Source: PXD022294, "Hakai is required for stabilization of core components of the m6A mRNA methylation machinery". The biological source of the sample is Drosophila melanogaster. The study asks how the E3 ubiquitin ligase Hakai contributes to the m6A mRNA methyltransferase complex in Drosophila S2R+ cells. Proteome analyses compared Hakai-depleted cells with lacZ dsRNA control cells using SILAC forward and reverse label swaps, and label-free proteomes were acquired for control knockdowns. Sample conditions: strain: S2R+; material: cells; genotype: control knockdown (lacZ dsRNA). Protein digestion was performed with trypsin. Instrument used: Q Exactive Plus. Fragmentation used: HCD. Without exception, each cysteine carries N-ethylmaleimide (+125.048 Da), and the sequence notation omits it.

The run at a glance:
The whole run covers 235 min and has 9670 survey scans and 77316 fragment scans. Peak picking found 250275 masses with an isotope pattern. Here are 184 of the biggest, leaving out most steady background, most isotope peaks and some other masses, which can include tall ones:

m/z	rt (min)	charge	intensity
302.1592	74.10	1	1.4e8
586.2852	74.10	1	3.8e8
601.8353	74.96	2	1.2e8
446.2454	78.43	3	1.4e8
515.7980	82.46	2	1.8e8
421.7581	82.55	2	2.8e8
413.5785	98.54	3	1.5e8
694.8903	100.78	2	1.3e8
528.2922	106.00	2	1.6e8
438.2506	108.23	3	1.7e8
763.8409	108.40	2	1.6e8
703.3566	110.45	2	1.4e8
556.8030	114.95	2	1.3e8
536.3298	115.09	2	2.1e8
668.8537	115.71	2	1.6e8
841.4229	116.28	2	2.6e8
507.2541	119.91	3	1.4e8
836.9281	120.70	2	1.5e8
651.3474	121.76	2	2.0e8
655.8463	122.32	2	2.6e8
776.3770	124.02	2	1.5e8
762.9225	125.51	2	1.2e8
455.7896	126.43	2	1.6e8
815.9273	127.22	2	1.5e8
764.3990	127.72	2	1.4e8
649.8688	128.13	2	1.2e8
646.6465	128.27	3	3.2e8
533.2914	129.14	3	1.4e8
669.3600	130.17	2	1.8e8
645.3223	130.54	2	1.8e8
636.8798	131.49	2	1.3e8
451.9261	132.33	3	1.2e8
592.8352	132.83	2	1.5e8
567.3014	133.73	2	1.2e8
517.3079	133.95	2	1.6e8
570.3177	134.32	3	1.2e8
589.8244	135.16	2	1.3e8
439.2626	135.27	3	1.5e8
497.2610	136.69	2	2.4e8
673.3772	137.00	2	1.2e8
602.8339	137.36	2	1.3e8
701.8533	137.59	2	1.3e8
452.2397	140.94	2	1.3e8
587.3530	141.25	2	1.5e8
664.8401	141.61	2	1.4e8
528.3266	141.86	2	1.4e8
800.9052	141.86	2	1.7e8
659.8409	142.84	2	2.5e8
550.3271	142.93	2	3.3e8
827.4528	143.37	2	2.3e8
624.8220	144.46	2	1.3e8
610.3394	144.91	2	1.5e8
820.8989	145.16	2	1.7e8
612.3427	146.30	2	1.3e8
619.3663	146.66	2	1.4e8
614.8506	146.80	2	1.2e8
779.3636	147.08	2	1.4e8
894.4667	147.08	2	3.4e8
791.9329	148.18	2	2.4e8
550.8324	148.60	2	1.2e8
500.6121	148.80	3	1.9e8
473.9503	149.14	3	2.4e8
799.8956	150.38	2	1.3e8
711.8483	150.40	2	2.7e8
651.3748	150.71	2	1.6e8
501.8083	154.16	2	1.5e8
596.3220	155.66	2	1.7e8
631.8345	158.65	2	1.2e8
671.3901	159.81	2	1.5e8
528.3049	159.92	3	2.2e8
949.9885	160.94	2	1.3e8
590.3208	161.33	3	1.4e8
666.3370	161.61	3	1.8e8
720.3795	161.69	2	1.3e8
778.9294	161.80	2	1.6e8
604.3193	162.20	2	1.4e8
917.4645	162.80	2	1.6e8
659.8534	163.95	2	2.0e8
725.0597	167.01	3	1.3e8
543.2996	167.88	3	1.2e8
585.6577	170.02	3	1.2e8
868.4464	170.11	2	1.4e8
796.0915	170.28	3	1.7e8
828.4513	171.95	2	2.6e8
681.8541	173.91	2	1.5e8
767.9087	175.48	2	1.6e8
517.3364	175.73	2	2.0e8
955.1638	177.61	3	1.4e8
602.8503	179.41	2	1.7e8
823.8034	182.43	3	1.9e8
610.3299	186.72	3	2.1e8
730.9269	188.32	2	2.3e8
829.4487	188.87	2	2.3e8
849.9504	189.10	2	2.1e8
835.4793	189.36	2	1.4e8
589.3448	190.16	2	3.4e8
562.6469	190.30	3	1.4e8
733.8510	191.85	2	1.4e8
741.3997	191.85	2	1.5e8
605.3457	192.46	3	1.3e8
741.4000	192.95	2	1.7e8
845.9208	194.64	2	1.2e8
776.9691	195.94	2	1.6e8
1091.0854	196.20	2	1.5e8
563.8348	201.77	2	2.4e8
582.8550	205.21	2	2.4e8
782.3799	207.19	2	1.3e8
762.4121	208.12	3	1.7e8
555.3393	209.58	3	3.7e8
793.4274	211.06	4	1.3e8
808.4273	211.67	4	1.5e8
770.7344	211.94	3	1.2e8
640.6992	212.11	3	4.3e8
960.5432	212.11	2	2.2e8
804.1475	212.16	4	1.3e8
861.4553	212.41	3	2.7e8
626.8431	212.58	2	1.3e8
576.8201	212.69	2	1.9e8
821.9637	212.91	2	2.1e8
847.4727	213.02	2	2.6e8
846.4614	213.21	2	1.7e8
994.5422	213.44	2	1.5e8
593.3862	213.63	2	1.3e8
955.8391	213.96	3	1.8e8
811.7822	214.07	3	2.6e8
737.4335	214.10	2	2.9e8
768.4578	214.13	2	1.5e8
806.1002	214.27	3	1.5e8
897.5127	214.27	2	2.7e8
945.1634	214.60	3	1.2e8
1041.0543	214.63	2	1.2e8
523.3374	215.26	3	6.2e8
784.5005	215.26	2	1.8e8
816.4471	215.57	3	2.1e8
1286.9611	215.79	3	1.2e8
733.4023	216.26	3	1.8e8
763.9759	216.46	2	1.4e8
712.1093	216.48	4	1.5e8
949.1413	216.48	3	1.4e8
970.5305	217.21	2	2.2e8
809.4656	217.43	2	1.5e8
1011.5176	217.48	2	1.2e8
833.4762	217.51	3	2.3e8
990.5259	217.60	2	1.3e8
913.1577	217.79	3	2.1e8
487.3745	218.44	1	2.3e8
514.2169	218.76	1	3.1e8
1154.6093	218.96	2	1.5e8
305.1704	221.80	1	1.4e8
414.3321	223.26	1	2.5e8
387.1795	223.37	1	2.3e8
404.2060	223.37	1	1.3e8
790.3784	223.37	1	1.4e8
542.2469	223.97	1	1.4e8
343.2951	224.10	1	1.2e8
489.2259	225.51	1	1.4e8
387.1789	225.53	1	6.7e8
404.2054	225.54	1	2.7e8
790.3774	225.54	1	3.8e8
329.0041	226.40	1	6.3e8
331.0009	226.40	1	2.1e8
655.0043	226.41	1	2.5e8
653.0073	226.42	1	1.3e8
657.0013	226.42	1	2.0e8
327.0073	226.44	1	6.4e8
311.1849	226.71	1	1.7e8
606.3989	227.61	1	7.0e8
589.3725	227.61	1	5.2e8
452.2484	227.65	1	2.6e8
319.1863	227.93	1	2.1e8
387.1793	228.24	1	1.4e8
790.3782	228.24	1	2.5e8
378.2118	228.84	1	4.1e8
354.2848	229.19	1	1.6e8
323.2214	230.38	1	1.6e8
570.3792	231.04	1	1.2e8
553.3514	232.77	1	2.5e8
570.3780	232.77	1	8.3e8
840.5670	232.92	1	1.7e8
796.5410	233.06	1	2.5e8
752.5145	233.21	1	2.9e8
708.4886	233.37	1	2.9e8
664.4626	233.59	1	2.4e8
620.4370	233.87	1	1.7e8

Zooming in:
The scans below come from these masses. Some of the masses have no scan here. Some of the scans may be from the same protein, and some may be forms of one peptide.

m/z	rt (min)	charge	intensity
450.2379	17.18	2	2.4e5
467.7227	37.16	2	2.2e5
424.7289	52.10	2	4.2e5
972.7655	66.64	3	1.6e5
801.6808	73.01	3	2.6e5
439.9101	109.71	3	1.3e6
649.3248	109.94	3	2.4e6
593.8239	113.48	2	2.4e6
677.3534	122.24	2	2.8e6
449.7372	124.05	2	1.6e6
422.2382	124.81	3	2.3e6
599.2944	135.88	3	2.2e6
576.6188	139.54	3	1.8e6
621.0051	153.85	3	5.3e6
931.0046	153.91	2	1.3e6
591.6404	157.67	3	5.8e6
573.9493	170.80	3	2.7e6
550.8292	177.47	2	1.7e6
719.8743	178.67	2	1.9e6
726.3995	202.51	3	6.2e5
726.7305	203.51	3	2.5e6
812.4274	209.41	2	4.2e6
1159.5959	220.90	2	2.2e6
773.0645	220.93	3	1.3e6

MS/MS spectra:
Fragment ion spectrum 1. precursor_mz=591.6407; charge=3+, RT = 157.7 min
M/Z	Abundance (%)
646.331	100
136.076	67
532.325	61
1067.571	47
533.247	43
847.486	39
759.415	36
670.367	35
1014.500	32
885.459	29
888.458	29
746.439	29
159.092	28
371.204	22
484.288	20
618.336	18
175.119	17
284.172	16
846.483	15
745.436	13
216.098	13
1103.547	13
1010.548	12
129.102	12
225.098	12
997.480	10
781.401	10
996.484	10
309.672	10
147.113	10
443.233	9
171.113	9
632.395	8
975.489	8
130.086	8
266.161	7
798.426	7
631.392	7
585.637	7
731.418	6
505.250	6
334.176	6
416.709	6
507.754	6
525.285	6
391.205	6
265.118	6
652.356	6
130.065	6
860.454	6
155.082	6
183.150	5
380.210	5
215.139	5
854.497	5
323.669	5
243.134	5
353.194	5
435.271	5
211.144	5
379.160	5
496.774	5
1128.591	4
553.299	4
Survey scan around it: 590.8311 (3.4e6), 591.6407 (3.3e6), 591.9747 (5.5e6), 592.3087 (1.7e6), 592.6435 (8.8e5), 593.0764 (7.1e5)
Best match: DRFNLLESQWLSHK [99%]
Source protein: E3 ubiquitin-protein ligase Ubr3 (Ubr3, Q9W3M3)
Identified fragments:
| m/z | ion |
|---|---|
| 129.102 | y(1)-H2O |
| 130.086 | y(1)-NH3 |
| 147.113 | y(1) |
| 159.092 | immonium W |
| 215.139 | LE-CO internal |
| 216.098 | SQ internal |
| 225.098 | SH internal |
| 243.134 | LE internal |
| 266.161 | y(2)-H2O |
| 284.172 | y(2) |
| 323.669 | b(5)^2 |
| 353.194 | y(3)-H2O |
| 371.204 | y(3) |
| 380.210 | b(6)^2 |
| 391.205 | a(3) |
| 443.233 | y(7)^2 |
| 484.288 | y(4) |
| 505.250 | a(4) |
| 507.754 | y(8)^2 |
| 533.247 | b(4) |
| 553.299 | y(13)^3 |
| 585.637 | parent-H2O^3 |
| 618.336 | a(5) |
| 646.331 | b(5) |
| 652.356 | y(5)-H2O |
| 670.367 | y(5) |
| 731.418 | a(6) |
| 759.415 | b(6) |
| 781.401 | y(6)-NH3 |
| 798.426 | y(6) |
| 885.459 | y(7) |
| 888.458 | b(7) |
| 975.489 | b(8) |
| 996.484 | y(8)-H2O |
| 997.480 | y(8)-NH3 |
| 1014.500 | y(8) |
| 1103.547 | b(9) |
Probable co-eluting peptide: IGYTNVPFLR, charge 2, m/z 590.33; its peaks: b(2) 171.113, y(1) 175.119, b(3) 334.176, y(3) 435.271, y(4) 532.325, y(5) 631.392, y(6) 745.436, y(7) 846.483

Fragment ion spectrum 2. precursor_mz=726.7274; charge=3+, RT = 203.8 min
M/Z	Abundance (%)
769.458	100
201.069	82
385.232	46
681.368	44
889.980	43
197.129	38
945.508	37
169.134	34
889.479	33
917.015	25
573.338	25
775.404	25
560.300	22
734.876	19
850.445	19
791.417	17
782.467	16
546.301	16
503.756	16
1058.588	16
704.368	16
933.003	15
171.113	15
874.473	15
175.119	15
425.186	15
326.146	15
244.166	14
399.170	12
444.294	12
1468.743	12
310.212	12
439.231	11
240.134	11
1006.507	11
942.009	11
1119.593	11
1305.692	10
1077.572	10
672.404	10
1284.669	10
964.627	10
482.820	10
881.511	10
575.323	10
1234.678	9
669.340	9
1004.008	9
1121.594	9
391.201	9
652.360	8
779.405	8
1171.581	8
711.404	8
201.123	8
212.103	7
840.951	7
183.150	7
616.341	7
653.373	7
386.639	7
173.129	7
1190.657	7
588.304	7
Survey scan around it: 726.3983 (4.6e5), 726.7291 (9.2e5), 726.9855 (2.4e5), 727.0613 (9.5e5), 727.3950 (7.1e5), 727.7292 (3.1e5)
Best match: VNRDPVPNNLLAVAEAIM[Oxidation]PK via the M+1 peak [99%]
Source protein: E3 ubiquitin-protein ligase Ubr3 (Ubr3, Q9W3M3)
Identified fragments:
| m/z | ion |
|---|---|
| 244.166 | y(2) |
| 326.146 | PNN internal |
| 391.201 | y(3) |
| 439.231 | PNNL internal |
| 503.756 | b(9)^2 |
| 560.300 | b(10)^2 |
| 575.323 | y(5) |
| 652.360 | b(12)^2 |
| 653.373 | a(6) |
| 681.368 | b(6) |
| 704.368 | y(6) |
| 711.404 | y(7)-CH4SO |
| 775.404 | y(7) |
| 874.473 | y(8) |
| 881.511 | y(9)-CH4SO |
| 945.508 | y(9) |
| 1006.507 | b(9) |
| 1058.588 | y(10) |
| 1119.593 | b(10) |

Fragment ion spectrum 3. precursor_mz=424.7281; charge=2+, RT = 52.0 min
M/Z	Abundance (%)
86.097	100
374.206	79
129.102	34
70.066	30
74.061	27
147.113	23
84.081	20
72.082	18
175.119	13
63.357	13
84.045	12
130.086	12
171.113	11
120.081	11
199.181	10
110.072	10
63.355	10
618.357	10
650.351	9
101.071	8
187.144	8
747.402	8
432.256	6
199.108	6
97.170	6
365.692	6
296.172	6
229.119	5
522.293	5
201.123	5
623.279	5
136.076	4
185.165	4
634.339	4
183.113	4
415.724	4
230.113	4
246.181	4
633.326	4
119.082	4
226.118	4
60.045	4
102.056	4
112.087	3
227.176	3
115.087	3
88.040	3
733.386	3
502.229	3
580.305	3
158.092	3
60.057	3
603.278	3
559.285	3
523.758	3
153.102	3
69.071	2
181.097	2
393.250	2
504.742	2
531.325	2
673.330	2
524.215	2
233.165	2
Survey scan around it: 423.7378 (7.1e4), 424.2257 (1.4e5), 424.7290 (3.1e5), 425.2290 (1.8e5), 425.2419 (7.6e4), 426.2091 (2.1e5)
Best match: TPQEFVK [99%]
Source protein: E3 ubiquitin-protein ligase Ubr3 (Ubr3, Q9W3M3)
Identified fragments:
| m/z | ion |
|---|---|
| 70.066 | immonium P |
| 72.082 | immonium V |
| 74.061 | a(1) |
| 84.045 | immonium E-H2O |
| 84.081 | immonium K-NH3 |
| 101.071 | immonium Q |
| 102.056 | immonium E |
| 120.081 | immonium F |
| 129.102 | y(1)-H2O |
| 130.086 | y(1)-NH3 |
| 147.113 | y(1) |
| 171.113 | a(2) |
| 181.097 | b(2)-H2O |
| 199.108 | b(2) |
| 226.118 | PQ internal |
| 246.181 | y(2) |
| 365.692 | y(6)-NH3^2 |
| 374.206 | y(6)^2 |
| 393.250 | y(3) |
| 415.724 | parent-H2O^2 |
| 502.229 | PQEF internal |
| 522.293 | y(4) |
| 603.278 | b(5) |
| 633.326 | y(5)-NH3 |
| 650.351 | y(5) |
| 747.402 | y(6) |

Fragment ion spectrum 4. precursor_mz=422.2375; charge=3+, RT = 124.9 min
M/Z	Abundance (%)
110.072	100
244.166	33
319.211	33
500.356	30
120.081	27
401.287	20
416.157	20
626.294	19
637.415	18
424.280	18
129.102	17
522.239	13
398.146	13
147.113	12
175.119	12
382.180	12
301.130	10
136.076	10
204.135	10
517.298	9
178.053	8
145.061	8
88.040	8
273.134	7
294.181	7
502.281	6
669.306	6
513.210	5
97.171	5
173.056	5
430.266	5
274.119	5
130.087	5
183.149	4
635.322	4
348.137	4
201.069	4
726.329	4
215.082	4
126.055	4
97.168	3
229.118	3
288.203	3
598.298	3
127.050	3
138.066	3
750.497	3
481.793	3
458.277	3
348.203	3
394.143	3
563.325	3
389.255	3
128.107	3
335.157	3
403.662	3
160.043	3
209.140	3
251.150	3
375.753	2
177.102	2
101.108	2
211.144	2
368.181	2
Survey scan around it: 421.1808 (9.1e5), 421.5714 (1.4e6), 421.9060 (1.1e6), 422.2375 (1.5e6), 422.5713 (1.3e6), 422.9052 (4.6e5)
Best match: HYDPLHVLLR via the M+2 peak [90%]
Source protein: E3 ubiquitin-protein ligase Ubr3 (Ubr3, Q9W3M3)
Identified fragments:
| m/z | ion |
|---|---|
| 88.040 | immonium D |
| 110.072 | immonium H |
| 136.076 | immonium Y |
| 175.119 | y(1) |
| 183.149 | PL-CO internal |
| 211.144 | PL internal |
| 251.150 | LH internal |
| 273.134 | a(2) |
| 288.203 | y(2) |
| 301.130 | b(2) |
| 319.211 | y(5)^2 |
| 348.203 | PLH internal |
| 375.753 | y(6)^2 |
| 382.180 | b(6)^2 |
| 398.146 | b(3)-H2O |
| 401.287 | y(3) |
| 416.157 | b(3) |
| 424.280 | y(7)^2 |
| 481.793 | y(8)^2 |
| 500.356 | y(4) |
| 513.210 | b(4) |
| 563.325 | y(9)^2 |
| 598.298 | a(5) |
| 626.294 | b(5) |
| 637.415 | y(5) |
| 750.497 | y(6) |

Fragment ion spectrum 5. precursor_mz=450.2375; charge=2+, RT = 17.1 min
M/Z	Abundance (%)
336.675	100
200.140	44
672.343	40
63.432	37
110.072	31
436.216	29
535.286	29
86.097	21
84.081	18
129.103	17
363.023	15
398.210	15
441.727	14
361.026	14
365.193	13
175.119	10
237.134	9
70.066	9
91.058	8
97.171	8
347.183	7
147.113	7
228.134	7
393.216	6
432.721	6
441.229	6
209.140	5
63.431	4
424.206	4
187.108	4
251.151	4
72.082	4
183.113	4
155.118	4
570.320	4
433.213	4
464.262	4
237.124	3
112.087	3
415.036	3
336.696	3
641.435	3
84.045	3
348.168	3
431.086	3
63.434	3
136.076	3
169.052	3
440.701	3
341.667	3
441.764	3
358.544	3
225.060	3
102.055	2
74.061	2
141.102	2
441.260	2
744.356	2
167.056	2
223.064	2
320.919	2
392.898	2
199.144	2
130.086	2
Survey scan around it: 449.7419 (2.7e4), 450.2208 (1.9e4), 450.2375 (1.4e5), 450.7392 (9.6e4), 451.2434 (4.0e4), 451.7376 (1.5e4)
Best match: NIHVSSSR [99%]
Source protein: E3 ubiquitin-protein ligase Ubr3 (Ubr3, Q9W3M3)
Identified fragments:
| m/z | ion |
|---|---|
| 72.082 | immonium V |
| 86.097 | immonium L/I |
| 110.072 | immonium H |
| 112.087 | immonium R-NH3 |
| 175.119 | y(1) |
| 187.108 | VS internal |
| 200.140 | a(2) |
| 209.140 | HV-CO internal |
| 228.134 | b(2) |
| 237.134 | HV internal |
| 251.151 | IH internal |
| 336.675 | y(6)^2 |
| 347.183 | b(3)-H2O |
| 348.168 | b(3)-NH3 |
| 365.193 | b(3) |
| 393.216 | y(7)^2 |
| 436.216 | y(4) |
| 441.229 | parent-H2O^2 |
| 441.727 | parent-NH3^2 |
| 464.262 | b(4) |
| 535.286 | y(5) |
| 672.343 | y(6) |

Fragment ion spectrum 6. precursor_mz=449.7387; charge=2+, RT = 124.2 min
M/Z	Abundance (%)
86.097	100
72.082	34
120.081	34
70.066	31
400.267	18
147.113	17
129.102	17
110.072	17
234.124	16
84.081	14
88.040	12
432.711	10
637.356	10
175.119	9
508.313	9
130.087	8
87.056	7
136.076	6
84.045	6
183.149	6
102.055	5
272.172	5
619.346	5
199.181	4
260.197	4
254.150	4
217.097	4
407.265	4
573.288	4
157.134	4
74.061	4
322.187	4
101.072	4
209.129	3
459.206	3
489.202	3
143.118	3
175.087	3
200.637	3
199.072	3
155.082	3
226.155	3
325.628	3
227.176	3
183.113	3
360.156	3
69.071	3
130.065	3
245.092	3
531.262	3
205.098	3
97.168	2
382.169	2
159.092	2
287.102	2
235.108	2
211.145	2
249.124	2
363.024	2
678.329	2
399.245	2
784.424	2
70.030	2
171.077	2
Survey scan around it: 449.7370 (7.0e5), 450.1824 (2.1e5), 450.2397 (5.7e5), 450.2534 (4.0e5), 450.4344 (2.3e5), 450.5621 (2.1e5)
Best match: NFETFLK [99%]
Source protein: E3 ubiquitin-protein ligase Ubr3 (Ubr3, Q9W3M3)
Identified fragments:
| m/z | ion |
|---|---|
| 74.061 | immonium T |
| 84.045 | immonium E-H2O |
| 84.081 | immonium K-NH3 |
| 86.097 | immonium L/I |
| 87.056 | a(1) |
| 102.055 | immonium E |
| 120.081 | immonium F |
| 129.102 | y(1)-H2O |
| 130.087 | y(1)-NH3 |
| 147.113 | y(1) |
| 234.124 | a(2) |
| 245.092 | b(2)-NH3 |
| 249.124 | TF internal |
| 260.197 | y(2) |
| 407.265 | y(3) |
| 508.313 | y(4) |
| 619.346 | y(5)-H2O |
| 637.356 | y(5) |
| 784.424 | y(6) |

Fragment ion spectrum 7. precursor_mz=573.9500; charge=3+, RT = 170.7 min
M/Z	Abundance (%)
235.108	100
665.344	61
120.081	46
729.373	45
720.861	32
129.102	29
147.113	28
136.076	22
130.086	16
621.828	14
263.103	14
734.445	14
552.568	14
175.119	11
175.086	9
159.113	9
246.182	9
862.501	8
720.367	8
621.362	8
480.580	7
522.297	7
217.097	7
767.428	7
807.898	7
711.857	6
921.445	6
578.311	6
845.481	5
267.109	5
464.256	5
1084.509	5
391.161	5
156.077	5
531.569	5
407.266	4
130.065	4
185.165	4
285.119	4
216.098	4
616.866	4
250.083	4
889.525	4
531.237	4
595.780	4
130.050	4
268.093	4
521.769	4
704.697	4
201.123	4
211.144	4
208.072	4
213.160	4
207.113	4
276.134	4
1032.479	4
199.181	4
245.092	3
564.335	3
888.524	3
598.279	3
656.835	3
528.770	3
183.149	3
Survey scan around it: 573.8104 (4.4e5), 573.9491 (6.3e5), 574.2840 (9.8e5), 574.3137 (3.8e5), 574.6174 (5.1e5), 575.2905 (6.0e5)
Best match: DFQSSLDRFTNYVK [99%]
Source protein: E3 ubiquitin-protein ligase Ubr3 (Ubr3, Q9W3M3)
Identified fragments:
| m/z | ion |
|---|---|
| 120.081 | immonium F |
| 129.102 | y(1)-H2O |
| 130.086 | y(1)-NH3 |
| 136.076 | immonium Y |
| 147.113 | y(1) |
| 201.123 | SL internal |
| 216.098 | QS internal |
| 235.108 | a(2) |
| 245.092 | b(2)-H2O |
| 246.182 | y(2) |
| 263.103 | b(2) |
| 276.134 | FQ internal |
| 391.161 | b(3) |
| 464.256 | y(7)^2 |
| 521.769 | y(8)^2 |
| 578.311 | y(9)^2 |
| 621.828 | y(10)^2 |
| 656.835 | y(11)-NH3^2 |
| 665.344 | y(11)^2 |
| 720.367 | y(12)-H2O^2 |
| 720.861 | y(12)-NH3^2 |
| 729.373 | y(12)^2 |

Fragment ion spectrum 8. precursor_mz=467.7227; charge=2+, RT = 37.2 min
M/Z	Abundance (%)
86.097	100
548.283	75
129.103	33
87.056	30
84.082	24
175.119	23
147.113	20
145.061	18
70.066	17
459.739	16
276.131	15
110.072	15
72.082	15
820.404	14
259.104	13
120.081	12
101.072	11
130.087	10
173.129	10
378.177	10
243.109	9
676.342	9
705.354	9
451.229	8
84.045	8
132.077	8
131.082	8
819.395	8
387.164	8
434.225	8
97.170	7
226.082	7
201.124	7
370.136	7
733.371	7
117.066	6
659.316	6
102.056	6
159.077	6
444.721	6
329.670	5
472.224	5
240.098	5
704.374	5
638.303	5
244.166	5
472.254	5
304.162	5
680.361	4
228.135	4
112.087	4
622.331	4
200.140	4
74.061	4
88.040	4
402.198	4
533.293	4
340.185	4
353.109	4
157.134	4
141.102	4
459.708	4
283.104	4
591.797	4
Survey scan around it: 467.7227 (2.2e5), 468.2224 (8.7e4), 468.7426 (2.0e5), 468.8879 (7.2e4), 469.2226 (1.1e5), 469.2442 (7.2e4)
Best match: SGNQPFER [99%]
Source protein: E3 ubiquitin-protein ligase Ubr3 (Ubr3, Q9W3M3)
Identified fragments:
| m/z | ion |
|---|---|
| 70.066 | immonium P |
| 84.045 | immonium E-H2O |
| 87.056 | immonium N |
| 101.072 | immonium Q |
| 102.056 | immonium E |
| 112.087 | immonium R-NH3 |
| 117.066 | a(2) |
| 120.081 | immonium F |
| 145.061 | b(2) |
| 175.119 | y(1) |
| 259.104 | b(3) |
| 304.162 | y(2) |
| 329.670 | y(5)-H2O^2 |
| 370.136 | b(4)-NH3 |
| 387.164 | b(4) |
| 451.229 | y(3) |
| 548.283 | y(4) |
| 659.316 | y(5)-NH3 |
| 676.342 | y(5) |

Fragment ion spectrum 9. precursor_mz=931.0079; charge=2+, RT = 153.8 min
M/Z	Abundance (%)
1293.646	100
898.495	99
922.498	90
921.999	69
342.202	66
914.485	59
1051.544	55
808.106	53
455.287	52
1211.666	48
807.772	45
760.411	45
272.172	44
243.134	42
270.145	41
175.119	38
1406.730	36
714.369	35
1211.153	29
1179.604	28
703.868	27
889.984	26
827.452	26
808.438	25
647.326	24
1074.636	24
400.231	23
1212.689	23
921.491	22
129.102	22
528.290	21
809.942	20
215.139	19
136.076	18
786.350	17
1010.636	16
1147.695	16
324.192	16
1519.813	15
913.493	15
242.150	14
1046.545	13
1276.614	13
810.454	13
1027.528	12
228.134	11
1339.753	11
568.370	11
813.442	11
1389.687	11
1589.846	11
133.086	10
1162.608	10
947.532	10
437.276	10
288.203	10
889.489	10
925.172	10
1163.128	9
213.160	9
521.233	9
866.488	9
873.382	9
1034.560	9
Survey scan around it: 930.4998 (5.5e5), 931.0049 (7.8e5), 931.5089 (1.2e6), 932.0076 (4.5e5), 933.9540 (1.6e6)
Best match: ELVLINQHSLWQQPR [99%]
Source protein: E3 ubiquitin-protein ligase Ubr3 (Ubr3, Q9W3M3)
Identified fragments:
| m/z | ion |
|---|---|
| 175.119 | y(1) |
| 213.160 | LV internal |
| 215.139 | a(2) |
| 228.134 | IN internal |
| 243.134 | b(2) |
| 272.172 | y(2) |
| 324.192 | b(3)-H2O |
| 342.202 | b(3) |
| 400.231 | y(3) |
| 437.276 | b(4)-H2O |
| 455.287 | b(4) |
| 528.290 | y(4) |
| 568.370 | b(5) |
| 647.326 | y(10)^2 |
| 703.868 | y(11)^2 |
| 714.369 | y(5) |
| 760.411 | y(12)^2 |
| 809.942 | y(13)^2 |
| 827.452 | y(6) |
| 866.488 | y(14)^2 |
| 914.485 | y(7) |
| 921.999 | parent-H2O^2 |
| 922.498 | parent-NH3^2 |
| 947.532 | b(8) |
| 1034.560 | b(9) |
| 1051.544 | y(8) |
| 1179.604 | y(9) |
| 1276.614 | y(10)-NH3 |
| 1293.646 | y(10) |
| 1406.730 | y(11) |
| 1519.813 | y(12) |
| 1589.846 | b(13) |

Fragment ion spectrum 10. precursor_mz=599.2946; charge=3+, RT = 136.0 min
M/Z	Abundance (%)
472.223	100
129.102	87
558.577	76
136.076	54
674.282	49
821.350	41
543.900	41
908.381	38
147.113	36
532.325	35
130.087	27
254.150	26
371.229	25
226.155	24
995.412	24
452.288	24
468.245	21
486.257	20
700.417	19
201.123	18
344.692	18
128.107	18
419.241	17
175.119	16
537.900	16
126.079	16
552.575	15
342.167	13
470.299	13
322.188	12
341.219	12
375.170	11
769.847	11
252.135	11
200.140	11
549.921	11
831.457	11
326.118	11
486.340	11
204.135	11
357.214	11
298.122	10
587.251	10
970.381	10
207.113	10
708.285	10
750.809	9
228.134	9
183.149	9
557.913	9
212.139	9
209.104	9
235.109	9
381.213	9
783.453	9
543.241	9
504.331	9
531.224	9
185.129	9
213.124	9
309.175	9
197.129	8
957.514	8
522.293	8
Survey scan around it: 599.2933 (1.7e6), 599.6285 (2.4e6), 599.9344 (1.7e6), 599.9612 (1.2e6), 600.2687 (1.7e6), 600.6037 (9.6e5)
Best match: LPHALPATSSFSDPCK [99%]
Source protein: E3 ubiquitin-protein ligase Ubr3 (Ubr3, Q9W3M3)
Identified fragments:
| m/z | ion |
|---|---|
| 129.102 | y(1)-H2O |
| 130.087 | y(1)-NH3 |
| 147.113 | y(1) |
| 183.149 | a(2) |
| 322.188 | HAL internal |
| 375.170 | y(2) |
| 419.241 | b(4) |
| 472.223 | y(3) |
| 504.331 | a(5) |
| 532.325 | b(5) |
| 587.251 | y(4) |
| 674.282 | y(5) |
| 700.417 | b(7) |
| 783.453 | b(8)-H2O |
| 821.350 | y(6) |
| 908.381 | y(7) |
| 957.514 | b(10)-H2O |
| 995.412 | y(8) |

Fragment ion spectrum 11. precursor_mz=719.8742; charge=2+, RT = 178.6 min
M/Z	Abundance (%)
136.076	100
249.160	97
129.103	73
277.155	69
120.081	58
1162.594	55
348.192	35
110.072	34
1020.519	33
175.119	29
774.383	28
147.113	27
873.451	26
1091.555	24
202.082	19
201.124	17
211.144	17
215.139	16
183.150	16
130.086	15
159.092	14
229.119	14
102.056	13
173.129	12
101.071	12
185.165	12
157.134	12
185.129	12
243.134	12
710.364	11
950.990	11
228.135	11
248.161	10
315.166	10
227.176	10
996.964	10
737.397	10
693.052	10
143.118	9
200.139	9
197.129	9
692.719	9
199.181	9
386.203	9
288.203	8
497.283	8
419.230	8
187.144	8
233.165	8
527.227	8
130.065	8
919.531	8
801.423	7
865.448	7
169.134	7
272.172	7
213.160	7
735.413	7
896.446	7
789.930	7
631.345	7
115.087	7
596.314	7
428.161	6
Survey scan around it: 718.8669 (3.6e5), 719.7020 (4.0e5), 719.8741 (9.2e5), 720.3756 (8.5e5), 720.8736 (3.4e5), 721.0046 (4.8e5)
Best match: YLAAFVCQAVTK [99%]
Source protein: E3 ubiquitin-protein ligase Ubr3 (Ubr3, Q9W3M3)
Identified fragments:
| m/z | ion |
|---|---|
| 101.071 | immonium Q |
| 120.081 | immonium F |
| 129.103 | y(1)-H2O |
| 130.086 | y(1)-NH3 |
| 136.076 | immonium Y |
| 147.113 | y(1) |
| 157.134 | LA-CO internal |
| 173.129 | VT-CO internal |
| 185.129 | LA internal |
| 201.124 | VT internal |
| 248.161 | y(2) |
| 249.160 | a(2) |
| 277.155 | b(2) |
| 348.192 | b(3) |
| 419.230 | b(4) |
| 428.161 | CQA internal |
| 527.227 | VCQA internal |
| 774.383 | y(6) |
| 873.451 | y(7) |
| 1020.519 | y(8) |
| 1091.555 | y(9) |
| 1162.594 | y(10) |

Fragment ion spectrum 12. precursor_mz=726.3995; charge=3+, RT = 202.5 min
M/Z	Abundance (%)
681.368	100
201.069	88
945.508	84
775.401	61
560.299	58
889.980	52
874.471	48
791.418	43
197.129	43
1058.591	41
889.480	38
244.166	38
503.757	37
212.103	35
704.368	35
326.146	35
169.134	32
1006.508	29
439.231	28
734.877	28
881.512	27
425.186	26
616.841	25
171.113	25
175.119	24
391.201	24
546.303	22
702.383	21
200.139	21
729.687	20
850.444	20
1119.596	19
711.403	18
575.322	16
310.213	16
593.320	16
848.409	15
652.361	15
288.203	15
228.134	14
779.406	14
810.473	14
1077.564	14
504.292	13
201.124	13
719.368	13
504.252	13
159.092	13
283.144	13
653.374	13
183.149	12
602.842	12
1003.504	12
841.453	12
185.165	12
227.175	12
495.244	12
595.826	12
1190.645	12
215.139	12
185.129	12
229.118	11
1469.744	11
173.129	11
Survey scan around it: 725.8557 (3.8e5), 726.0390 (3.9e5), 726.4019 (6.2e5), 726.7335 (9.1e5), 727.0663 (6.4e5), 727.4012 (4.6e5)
Best match: VNRDPVPNNLLAVAEAIM[Oxidation]PK [99%]
Source protein: E3 ubiquitin-protein ligase Ubr3 (Ubr3, Q9W3M3)
Identified fragments:
| m/z | ion |
|---|---|
| 169.134 | PV-CO internal |
| 171.113 | AV internal |
| 185.129 | LA internal |
| 197.129 | PV internal |
| 200.139 | NL-CO internal |
| 212.103 | PN internal |
| 227.175 | LL internal |
| 228.134 | NL internal |
| 244.166 | y(2) |
| 326.146 | PNN internal |
| 391.201 | y(3) |
| 439.231 | PNNL internal |
| 495.244 | b(9)-NH3^2 |
| 503.757 | b(9)^2 |
| 560.299 | b(10)^2 |
| 575.322 | y(5) |
| 616.841 | b(11)^2 |
| 652.361 | b(12)^2 |
| 653.374 | a(6) |
| 681.368 | b(6) |
| 704.368 | y(6) |
| 711.403 | y(7)-CH4SO |
| 775.401 | y(7) |
| 810.473 | y(8)-CH4SO |
| 874.471 | y(8) |
| 881.512 | y(9)-CH4SO |
| 945.508 | y(9) |
| 1006.508 | b(9) |
| 1058.591 | y(10) |
| 1119.596 | b(10) |

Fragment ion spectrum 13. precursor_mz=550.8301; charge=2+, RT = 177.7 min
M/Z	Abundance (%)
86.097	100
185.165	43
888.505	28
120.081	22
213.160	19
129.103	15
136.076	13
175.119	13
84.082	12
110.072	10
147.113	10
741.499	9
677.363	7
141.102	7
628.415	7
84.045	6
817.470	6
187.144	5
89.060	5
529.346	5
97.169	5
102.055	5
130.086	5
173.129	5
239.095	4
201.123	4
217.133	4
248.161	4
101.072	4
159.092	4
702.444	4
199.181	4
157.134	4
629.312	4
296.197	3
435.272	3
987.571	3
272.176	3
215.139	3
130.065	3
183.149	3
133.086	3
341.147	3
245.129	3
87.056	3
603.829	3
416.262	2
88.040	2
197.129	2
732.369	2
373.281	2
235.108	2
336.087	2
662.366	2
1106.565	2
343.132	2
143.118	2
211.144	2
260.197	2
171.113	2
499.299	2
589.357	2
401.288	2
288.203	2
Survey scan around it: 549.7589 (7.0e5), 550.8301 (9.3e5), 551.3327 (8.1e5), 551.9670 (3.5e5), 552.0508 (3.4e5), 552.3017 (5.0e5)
Best match: LVADLTDLIK [99%]
Source protein: E3 ubiquitin-protein ligase Ubr3 (Ubr3, Q9W3M3)
Identified fragments:
| m/z | ion |
|---|---|
| 84.082 | immonium K-NH3 |
| 86.097 | immonium L/I |
| 88.040 | immonium D |
| 129.103 | y(1)-H2O |
| 130.086 | y(1)-NH3 |
| 143.118 | VA-CO internal |
| 147.113 | y(1) |
| 171.113 | VA internal |
| 185.165 | a(2) |
| 187.144 | LT-CO internal |
| 197.129 | LT-H2O internal |
| 213.160 | b(2) |
| 215.139 | LT internal |
| 260.197 | y(2) |
| 373.281 | y(3) |
| 589.357 | y(5) |
| 702.444 | y(6) |
| 817.470 | y(7) |
| 888.505 | y(8) |
| 987.571 | y(9) |

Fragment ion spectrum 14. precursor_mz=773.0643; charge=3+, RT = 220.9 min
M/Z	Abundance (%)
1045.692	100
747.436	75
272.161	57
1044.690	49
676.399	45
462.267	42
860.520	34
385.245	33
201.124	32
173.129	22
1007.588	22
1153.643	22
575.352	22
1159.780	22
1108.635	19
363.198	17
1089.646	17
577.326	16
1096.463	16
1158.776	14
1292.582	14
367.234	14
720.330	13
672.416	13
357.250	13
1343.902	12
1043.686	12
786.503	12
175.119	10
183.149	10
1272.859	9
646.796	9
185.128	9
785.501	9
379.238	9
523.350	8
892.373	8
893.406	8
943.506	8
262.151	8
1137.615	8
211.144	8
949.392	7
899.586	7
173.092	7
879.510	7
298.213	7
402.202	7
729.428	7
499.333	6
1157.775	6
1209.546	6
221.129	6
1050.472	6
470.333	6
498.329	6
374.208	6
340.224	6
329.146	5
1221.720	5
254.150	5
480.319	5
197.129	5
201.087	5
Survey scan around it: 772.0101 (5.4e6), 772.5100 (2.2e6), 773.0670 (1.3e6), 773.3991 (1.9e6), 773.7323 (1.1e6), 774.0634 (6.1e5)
Best match: AEQSSM[Oxidation]LEGFLTFLATLVTSR [99%]
Source protein: E3 ubiquitin-protein ligase Ubr3 (Ubr3, Q9W3M3)
Identified fragments:
| m/z | ion |
|---|---|
| 173.092 | a(2) |
| 175.119 | y(1) |
| 201.087 | b(2) |
| 262.151 | y(2) |
| 329.146 | b(3) |
| 363.198 | y(3) |
| 385.245 | ATLV internal |
| 462.267 | y(4) |
| 575.352 | y(5) |
| 676.399 | y(6) |
| 729.428 | y(7)-H2O |
| 747.436 | y(7) |
| 860.520 | y(8) |
| 892.373 | b(8) |
| 949.392 | b(9) |
| 1007.588 | y(9) |
| 1096.463 | b(10) |
| 1108.635 | y(10) |
| 1209.546 | b(11) |
| 1221.720 | y(11) |
| 1292.582 | b(12)-H2O |

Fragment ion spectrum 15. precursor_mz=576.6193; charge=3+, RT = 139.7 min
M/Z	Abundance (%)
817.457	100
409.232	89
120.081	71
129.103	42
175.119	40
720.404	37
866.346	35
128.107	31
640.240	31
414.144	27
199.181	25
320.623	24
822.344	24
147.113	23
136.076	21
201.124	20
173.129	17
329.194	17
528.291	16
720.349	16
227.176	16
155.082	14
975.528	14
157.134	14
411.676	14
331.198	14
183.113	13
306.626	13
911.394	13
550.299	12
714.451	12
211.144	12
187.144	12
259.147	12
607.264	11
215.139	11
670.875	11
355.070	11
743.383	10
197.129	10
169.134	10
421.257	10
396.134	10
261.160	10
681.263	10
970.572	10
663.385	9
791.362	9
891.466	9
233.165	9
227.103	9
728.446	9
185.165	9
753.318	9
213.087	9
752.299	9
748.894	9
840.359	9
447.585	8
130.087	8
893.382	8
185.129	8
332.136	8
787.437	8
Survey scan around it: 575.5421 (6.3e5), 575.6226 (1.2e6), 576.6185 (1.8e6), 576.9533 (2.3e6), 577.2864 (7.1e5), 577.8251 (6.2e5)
Best match: HEM[Oxidation]PEISAPGLEFVR [99%]
Source protein: E3 ubiquitin-protein ligase Ubr3 (Ubr3, Q9W3M3)
Identified fragments:
| m/z | ion |
|---|---|
| 120.081 | immonium F |
| 155.082 | PG internal |
| 173.129 | IS-CO internal |
| 175.119 | y(1) |
| 183.113 | IS-H2O internal |
| 201.124 | IS internal |
| 227.103 | PE internal |
| 320.623 | b(5)^2 |
| 396.134 | b(3)-H2O |
| 409.232 | y(7)^2 |
| 411.676 | b(7)-H2O^2 |
| 414.144 | b(3) |
| 421.257 | y(3) |
| 550.299 | y(4) |
| 640.240 | b(5) |
| 663.385 | y(5) |
| 720.404 | y(6) |
| 753.318 | b(6) |
| 817.457 | y(7) |
| 822.344 | b(7)-H2O |
| 840.359 | b(7) |
| 893.382 | b(8)-H2O |
| 911.394 | b(8) |
| 975.528 | y(9) |

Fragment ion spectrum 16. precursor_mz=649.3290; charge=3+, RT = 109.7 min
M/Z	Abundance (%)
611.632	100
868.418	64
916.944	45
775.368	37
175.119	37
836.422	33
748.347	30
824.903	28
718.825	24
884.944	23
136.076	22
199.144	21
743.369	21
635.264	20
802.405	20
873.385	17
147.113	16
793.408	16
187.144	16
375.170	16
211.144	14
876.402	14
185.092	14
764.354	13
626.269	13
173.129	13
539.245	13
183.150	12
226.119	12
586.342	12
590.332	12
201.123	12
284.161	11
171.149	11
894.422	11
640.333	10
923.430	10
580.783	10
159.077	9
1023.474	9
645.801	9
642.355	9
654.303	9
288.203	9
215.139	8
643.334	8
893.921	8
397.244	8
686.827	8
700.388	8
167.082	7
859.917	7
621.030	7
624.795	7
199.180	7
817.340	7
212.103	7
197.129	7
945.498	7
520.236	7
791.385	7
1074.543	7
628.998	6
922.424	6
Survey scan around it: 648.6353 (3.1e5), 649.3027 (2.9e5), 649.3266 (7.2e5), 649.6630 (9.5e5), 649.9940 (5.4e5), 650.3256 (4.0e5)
Best match: IPSVLEM[Oxidation]SRDPDTLSNR [99%]
Source protein: E3 ubiquitin-protein ligase Ubr3 (Ubr3, Q9W3M3)
Identified fragments:
| m/z | ion |
|---|---|
| 175.119 | y(1) |
| 183.150 | a(2) |
| 211.144 | b(2) |
| 284.161 | PSV internal |
| 397.244 | b(4) |
| 580.783 | y(10)^2 |
| 590.332 | y(5) |
| 611.632 | y(16)^3 |
| 654.303 | y(11)^2 |
| 686.827 | y(12)-CH4SO^2 |
| 718.825 | y(12)^2 |
| 743.369 | y(13)-CH4SO^2 |
| 775.368 | y(13)^2 |
| 802.405 | y(7) |
| 824.903 | y(14)^2 |
| 836.422 | y(15)-CH4SO^2 |
| 868.418 | y(15)^2 |
| 884.944 | y(16)-CH4SO^2 |
| 916.944 | y(16)^2 |

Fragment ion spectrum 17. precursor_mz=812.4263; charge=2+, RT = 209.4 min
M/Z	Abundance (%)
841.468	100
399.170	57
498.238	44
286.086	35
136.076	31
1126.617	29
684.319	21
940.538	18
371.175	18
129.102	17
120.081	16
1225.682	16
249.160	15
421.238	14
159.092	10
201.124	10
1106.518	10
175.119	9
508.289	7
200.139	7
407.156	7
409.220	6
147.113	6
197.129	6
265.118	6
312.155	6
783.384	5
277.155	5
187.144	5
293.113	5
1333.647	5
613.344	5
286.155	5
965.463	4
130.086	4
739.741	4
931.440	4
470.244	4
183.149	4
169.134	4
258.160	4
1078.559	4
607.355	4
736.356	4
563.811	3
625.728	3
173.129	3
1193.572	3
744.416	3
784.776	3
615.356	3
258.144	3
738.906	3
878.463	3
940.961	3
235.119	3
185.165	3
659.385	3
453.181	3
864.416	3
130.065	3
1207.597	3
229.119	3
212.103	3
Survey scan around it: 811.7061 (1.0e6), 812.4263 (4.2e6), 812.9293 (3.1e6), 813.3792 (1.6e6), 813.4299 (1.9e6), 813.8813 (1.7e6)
Best match: CGLVWVPHVVAYR [99%]
Source protein: E3 ubiquitin-protein ligase Ubr3 (Ubr3, Q9W3M3)
Identified fragments:
| m/z | ion |
|---|---|
| 136.076 | immonium Y |
| 159.092 | immonium W |
| 169.134 | VP-CO internal |
| 175.119 | y(1) |
| 197.129 | VP internal |
| 235.119 | PH internal |
| 258.160 | VW-CO internal |
| 286.086 | b(2) |
| 286.155 | VW internal |
| 371.175 | a(3) |
| 399.170 | b(3) |
| 409.220 | y(3) |
| 421.238 | y(7)^2 |
| 470.244 | a(4) |
| 498.238 | b(4) |
| 508.289 | y(4) |
| 563.811 | y(9)^2 |
| 607.355 | y(5) |
| 613.344 | y(10)^2 |
| 684.319 | b(5) |
| 744.416 | y(6) |
| 783.384 | b(6) |
| 841.468 | y(7) |
| 940.538 | y(8) |
| 1126.617 | y(9) |
| 1225.682 | y(10) |
Probable co-eluting peptide: YENICEEAFALAK, charge 2, m/z 813.38; its peaks: y(1) 147.113, b(2) 293.113, b(3) 407.156, y(8) 878.463, y(9) 1106.518, y(11) 1333.647

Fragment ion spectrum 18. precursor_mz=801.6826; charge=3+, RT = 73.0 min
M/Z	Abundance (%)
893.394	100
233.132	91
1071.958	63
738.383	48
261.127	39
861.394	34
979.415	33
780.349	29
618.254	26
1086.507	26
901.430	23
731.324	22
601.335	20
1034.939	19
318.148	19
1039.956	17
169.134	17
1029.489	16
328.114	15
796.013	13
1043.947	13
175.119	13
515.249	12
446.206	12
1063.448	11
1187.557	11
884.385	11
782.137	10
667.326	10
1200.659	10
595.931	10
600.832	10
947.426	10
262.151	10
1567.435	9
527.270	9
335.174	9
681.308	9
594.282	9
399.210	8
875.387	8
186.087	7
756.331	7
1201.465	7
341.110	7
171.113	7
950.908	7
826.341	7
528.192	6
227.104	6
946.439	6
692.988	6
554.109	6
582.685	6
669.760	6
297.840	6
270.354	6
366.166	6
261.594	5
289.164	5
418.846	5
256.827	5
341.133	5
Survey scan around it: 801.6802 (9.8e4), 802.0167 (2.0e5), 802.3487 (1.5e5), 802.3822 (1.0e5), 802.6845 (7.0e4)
Best match: M[Oxidation]IGQGDPEGDEATGGAGLGM[Oxidation]GAHSR [99%]
Source protein: E3 ubiquitin-protein ligase Ubr3 (Ubr3, Q9W3M3)
Identified fragments:
| m/z | ion |
|---|---|
| 171.113 | IG internal |
| 175.119 | y(1) |
| 186.087 | GQ internal |
| 227.104 | PE internal |
| 233.132 | a(2) |
| 261.127 | b(2) |
| 262.151 | y(2) |
| 318.148 | b(3) |
| 366.166 | y(7)^2 |
| 399.210 | y(3) |
| 446.206 | b(4) |
| 515.249 | y(11)^2 |
| 527.270 | y(5) |
| 528.192 | PEGDE internal |
| 594.282 | y(13)^2 |
| 618.254 | b(6) |
| 667.326 | y(7)-CH4SO |
| 731.324 | y(7) |
| 780.349 | y(17)^2 |
| 796.013 | parent-NH3^3 |
| 826.341 | b(8)-H2O |
| 861.394 | y(19)-CH4SO^2 |
| 884.385 | y(19)-H2O^2 |
| 893.394 | y(19)^2 |
| 901.430 | y(9) |
| 947.426 | y(21)-CH4SO^2 |
| 950.908 | y(20)^2 |
| 979.415 | y(21)^2 |
| 1029.489 | y(11) |
| 1034.939 | y(22)-NH3^2 |
| 1039.956 | y(23)-CH4SO^2 |
| 1063.448 | y(23)-NH3^2 |
| 1071.958 | y(23)^2 |
| 1086.507 | y(12) |
| 1187.557 | y(13) |

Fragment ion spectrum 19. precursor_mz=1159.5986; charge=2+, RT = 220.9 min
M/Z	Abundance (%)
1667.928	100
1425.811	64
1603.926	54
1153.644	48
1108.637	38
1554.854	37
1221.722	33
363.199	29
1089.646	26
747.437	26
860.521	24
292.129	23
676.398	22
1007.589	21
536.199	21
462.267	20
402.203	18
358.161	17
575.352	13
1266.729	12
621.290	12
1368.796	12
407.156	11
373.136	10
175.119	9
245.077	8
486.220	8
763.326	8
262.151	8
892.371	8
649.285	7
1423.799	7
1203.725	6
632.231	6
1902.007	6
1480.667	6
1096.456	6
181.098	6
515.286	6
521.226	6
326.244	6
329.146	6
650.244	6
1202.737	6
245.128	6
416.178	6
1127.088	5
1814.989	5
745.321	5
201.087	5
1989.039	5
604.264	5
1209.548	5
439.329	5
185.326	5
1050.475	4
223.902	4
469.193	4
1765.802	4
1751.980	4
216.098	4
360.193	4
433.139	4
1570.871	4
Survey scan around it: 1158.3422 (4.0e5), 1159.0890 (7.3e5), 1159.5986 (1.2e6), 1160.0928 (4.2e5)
Best match: AEQSSM[Oxidation]LEGFLTFLATLVTSR via the M+1 peak [90%]
Source protein: E3 ubiquitin-protein ligase Ubr3 (Ubr3, Q9W3M3)
Identified fragments:
| m/z | ion |
|---|---|
| 175.119 | y(1) |
| 201.087 | b(2) |
| 216.098 | QS internal |
| 262.151 | y(2) |
| 329.146 | b(3) |
| 363.199 | y(3) |
| 416.178 | b(4) |
| 462.267 | y(4) |
| 575.352 | y(5) |
| 632.231 | b(6)-H2O |
| 650.244 | b(6) |
| 676.398 | y(6) |
| 745.321 | b(7)-H2O |
| 747.437 | y(7) |
| 763.326 | b(7) |
| 860.521 | y(8) |
| 892.371 | b(8) |
| 1007.589 | y(9) |
| 1096.456 | b(10) |
| 1108.637 | y(10) |
| 1127.088 | parent-CH4SO^2 |
| 1209.548 | b(11) |
| 1221.722 | y(11) |
| 1368.796 | y(12) |
| 1425.811 | y(13) |
| 1554.854 | y(14) |
| 1667.928 | y(15) |
| 1814.989 | y(16) |
| 1902.007 | y(17) |
| 1989.039 | y(18) |

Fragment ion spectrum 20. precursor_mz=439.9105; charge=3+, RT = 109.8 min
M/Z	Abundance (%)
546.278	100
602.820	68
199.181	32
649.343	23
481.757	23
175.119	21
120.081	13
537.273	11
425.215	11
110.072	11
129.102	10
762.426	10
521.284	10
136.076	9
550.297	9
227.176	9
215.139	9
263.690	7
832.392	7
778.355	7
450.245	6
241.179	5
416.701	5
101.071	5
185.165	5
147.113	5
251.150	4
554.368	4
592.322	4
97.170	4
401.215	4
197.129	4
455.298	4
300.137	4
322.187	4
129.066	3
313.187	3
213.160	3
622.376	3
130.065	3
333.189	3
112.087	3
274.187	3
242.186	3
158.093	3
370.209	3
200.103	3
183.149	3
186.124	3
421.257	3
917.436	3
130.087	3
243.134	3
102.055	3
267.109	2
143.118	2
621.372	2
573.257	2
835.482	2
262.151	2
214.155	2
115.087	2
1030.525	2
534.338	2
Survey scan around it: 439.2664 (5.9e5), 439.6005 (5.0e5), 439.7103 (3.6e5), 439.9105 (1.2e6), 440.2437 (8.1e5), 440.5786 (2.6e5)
Best match: LLELPREYER [99%]
Source protein: E3 ubiquitin-protein ligase Ubr3 (Ubr3, Q9W3M3)
Identified fragments:
| m/z | ion |
|---|---|
| 102.055 | immonium E |
| 112.087 | immonium R-NH3 |
| 136.076 | immonium Y |
| 158.093 | y(1)-NH3 |
| 175.119 | y(1) |
| 199.181 | a(2) |
| 215.139 | LE-CO internal |
| 227.176 | b(2) |
| 243.134 | LE internal |
| 416.701 | y(6)-NH3^2 |
| 425.215 | y(6)^2 |
| 481.757 | y(7)^2 |
| 537.273 | y(8)-H2O^2 |
| 546.278 | y(8)^2 |
| 602.820 | y(9)^2 |
| 832.392 | y(6)-NH3 |
Probable co-eluting peptide: IKNVVLGAAQFR, charge 3, m/z 439.27; its peaks: b(2) 242.186, y(2) 322.187, y(3) 450.245, b(4) 455.298, y(4) 521.284, b(5) 554.368, y(5) 592.322, y(6) 649.343, y(7) 762.426

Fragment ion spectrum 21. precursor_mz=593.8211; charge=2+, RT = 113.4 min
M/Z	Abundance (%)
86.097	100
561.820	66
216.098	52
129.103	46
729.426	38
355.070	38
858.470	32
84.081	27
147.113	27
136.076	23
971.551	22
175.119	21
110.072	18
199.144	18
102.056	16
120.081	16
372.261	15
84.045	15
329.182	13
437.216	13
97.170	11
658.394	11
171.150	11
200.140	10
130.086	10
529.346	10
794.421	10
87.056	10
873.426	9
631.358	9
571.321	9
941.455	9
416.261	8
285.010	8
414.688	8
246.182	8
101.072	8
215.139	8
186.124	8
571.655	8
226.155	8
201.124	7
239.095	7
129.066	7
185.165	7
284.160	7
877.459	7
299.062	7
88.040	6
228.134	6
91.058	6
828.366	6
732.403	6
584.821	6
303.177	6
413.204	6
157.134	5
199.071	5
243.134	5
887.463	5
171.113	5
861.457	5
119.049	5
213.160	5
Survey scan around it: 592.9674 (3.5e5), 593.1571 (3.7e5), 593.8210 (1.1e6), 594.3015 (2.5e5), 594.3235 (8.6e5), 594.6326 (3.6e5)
Best match: TNLEAEIIQR [90%]
Source protein: E3 ubiquitin-protein ligase Ubr3 (Ubr3, Q9W3M3)
Identified fragments:
| m/z | ion |
|---|---|
| 84.045 | immonium E-H2O |
| 86.097 | immonium L/I |
| 87.056 | immonium N |
| 101.072 | immonium Q |
| 102.056 | immonium E |
| 175.119 | y(1) |
| 199.071 | b(2)-NH3 |
| 216.098 | b(2) |
| 303.177 | y(2) |
| 329.182 | b(3) |
| 416.261 | y(3) |
| 529.346 | y(4) |
| 584.821 | parent-H2O^2 |
| 658.394 | y(5) |
| 729.426 | y(6) |
| 858.470 | y(7) |
| 971.551 | y(8) |

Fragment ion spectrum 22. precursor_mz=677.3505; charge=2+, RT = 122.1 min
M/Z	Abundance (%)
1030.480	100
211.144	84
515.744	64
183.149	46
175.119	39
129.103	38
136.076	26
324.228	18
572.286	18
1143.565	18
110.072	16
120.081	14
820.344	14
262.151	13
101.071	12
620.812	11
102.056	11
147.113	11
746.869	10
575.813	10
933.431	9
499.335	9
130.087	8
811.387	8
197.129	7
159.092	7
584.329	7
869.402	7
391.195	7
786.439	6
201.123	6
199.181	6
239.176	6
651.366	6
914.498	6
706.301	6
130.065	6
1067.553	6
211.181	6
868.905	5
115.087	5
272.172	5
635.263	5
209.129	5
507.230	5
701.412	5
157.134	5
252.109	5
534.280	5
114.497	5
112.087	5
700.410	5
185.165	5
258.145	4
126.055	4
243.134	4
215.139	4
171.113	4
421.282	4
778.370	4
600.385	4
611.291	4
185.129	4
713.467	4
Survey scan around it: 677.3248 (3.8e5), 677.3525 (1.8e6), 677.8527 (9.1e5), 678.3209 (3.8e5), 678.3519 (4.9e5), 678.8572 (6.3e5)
Best match: LPLPINAEDESR [90%]
Source protein: E3 ubiquitin-protein ligase Ubr3 (Ubr3, Q9W3M3)
Identified fragments:
| m/z | ion |
|---|---|
| 102.056 | immonium E |
| 112.087 | immonium R-NH3 |
| 175.119 | y(1) |
| 183.149 | a(2) |
| 211.144 | b(2) |
| 262.151 | y(2) |
| 324.228 | b(3) |
| 391.195 | y(3) |
| 421.282 | b(4) |
| 507.230 | y(9)-NH3^2 |
| 515.744 | y(9)^2 |
| 572.286 | y(10)^2 |
| 620.812 | y(11)^2 |
| 635.263 | y(5) |
| 706.301 | y(6) |
| 820.344 | y(7) |
| 933.431 | y(8) |
| 1030.480 | y(9) |
| 1143.565 | y(10) |

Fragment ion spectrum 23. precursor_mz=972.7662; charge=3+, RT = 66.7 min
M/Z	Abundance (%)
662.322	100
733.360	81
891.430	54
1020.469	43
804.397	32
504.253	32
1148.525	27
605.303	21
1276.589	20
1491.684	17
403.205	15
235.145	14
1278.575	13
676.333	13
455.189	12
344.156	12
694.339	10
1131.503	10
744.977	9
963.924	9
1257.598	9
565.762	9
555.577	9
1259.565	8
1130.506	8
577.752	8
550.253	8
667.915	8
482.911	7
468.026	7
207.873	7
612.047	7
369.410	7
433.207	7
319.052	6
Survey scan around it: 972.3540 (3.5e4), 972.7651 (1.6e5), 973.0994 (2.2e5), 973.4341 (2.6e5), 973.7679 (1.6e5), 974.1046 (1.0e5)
Best match: VYGSTSVGSDNSAAESQQQESAAGTTNNR [90%]
Source protein: E3 ubiquitin-protein ligase Ubr3 (Ubr3, Q9W3M3)
Identified fragments:
| m/z | ion |
|---|---|
| 235.145 | a(2) |
| 344.156 | SQQ internal |
| 403.205 | y(3) |
| 504.253 | y(4) |
| 565.762 | y(11)-H2O^2 |
| 605.303 | y(5) |
| 662.322 | y(6) |
| 676.333 | b(7)-H2O |
| 694.339 | b(7) |
| 733.360 | y(7) |
| 804.397 | y(8) |
| 891.430 | y(9) |
| 1020.469 | y(10) |
| 1131.503 | y(11)-NH3 |
| 1148.525 | y(11) |
| 1259.565 | y(12)-NH3 |
| 1276.589 | y(12) |
| 1491.684 | y(14) |

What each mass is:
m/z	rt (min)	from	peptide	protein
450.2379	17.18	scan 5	NIHVSSSR	Ubr3
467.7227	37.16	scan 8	SGNQPFER	Ubr3
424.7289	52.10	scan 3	TPQEFVK	Ubr3
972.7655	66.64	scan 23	VYGSTSVGSDNSAAESQQQESAAGTTNNR	Ubr3
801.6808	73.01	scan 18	M[Oxidation]IGQGDPEGDEATGGAGLGM[Oxidation]GAHSR	Ubr3
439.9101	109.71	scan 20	LLELPREYER	Ubr3
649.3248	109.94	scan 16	IPSVLEM[Oxidation]SRDPDTLSNR	Ubr3
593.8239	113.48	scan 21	TNLEAEIIQR	Ubr3
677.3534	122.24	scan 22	LPLPINAEDESR	Ubr3
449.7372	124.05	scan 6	NFETFLK	Ubr3
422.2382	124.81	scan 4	HYDPLHVLLR via the M+2 peak	Ubr3
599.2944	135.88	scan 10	LPHALPATSSFSDPCK	Ubr3
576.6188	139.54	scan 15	HEM[Oxidation]PEISAPGLEFVR	Ubr3
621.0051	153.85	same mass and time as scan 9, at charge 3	ELVLINQHSLWQQPR	Ubr3
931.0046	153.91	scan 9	ELVLINQHSLWQQPR	Ubr3
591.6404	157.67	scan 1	DRFNLLESQWLSHK	Ubr3
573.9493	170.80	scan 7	DFQSSLDRFTNYVK	Ubr3
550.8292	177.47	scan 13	LVADLTDLIK	Ubr3
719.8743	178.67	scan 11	YLAAFVCQAVTK	Ubr3
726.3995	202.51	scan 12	VNRDPVPNNLLAVAEAIM[Oxidation]PK	Ubr3
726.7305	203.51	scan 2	VNRDPVPNNLLAVAEAIM[Oxidation]PK via the M+1 peak	Ubr3
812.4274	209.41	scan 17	CGLVWVPHVVAYR	Ubr3
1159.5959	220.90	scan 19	AEQSSM[Oxidation]LEGFLTFLATLVTSR via the M+1 peak	Ubr3
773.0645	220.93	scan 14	AEQSSM[Oxidation]LEGFLTFLATLVTSR	Ubr3

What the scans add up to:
- Scans 1, 2, 3, 4, 5, 6, 7, 8, 9, 10, 11, 12, 13, 14, 15, 16, 17, 18, 19, 20, 21, 22 and 23: 21 peptides of E3 ubiquitin-protein ligase Ubr3 (Ubr3, Q9W3M3). These scans cover residues 207-213, 224-236, 297-316, 474-490, 689-700, 806-826, 870-876, 906-915, 921-934, 951-966, 1106-1130, 1396-1403, 1552-1563, 1665-1682, 1732-1741, 1866-1894, 1996-2010, 2063-2087 and 2191-2204 of its 2219 residues.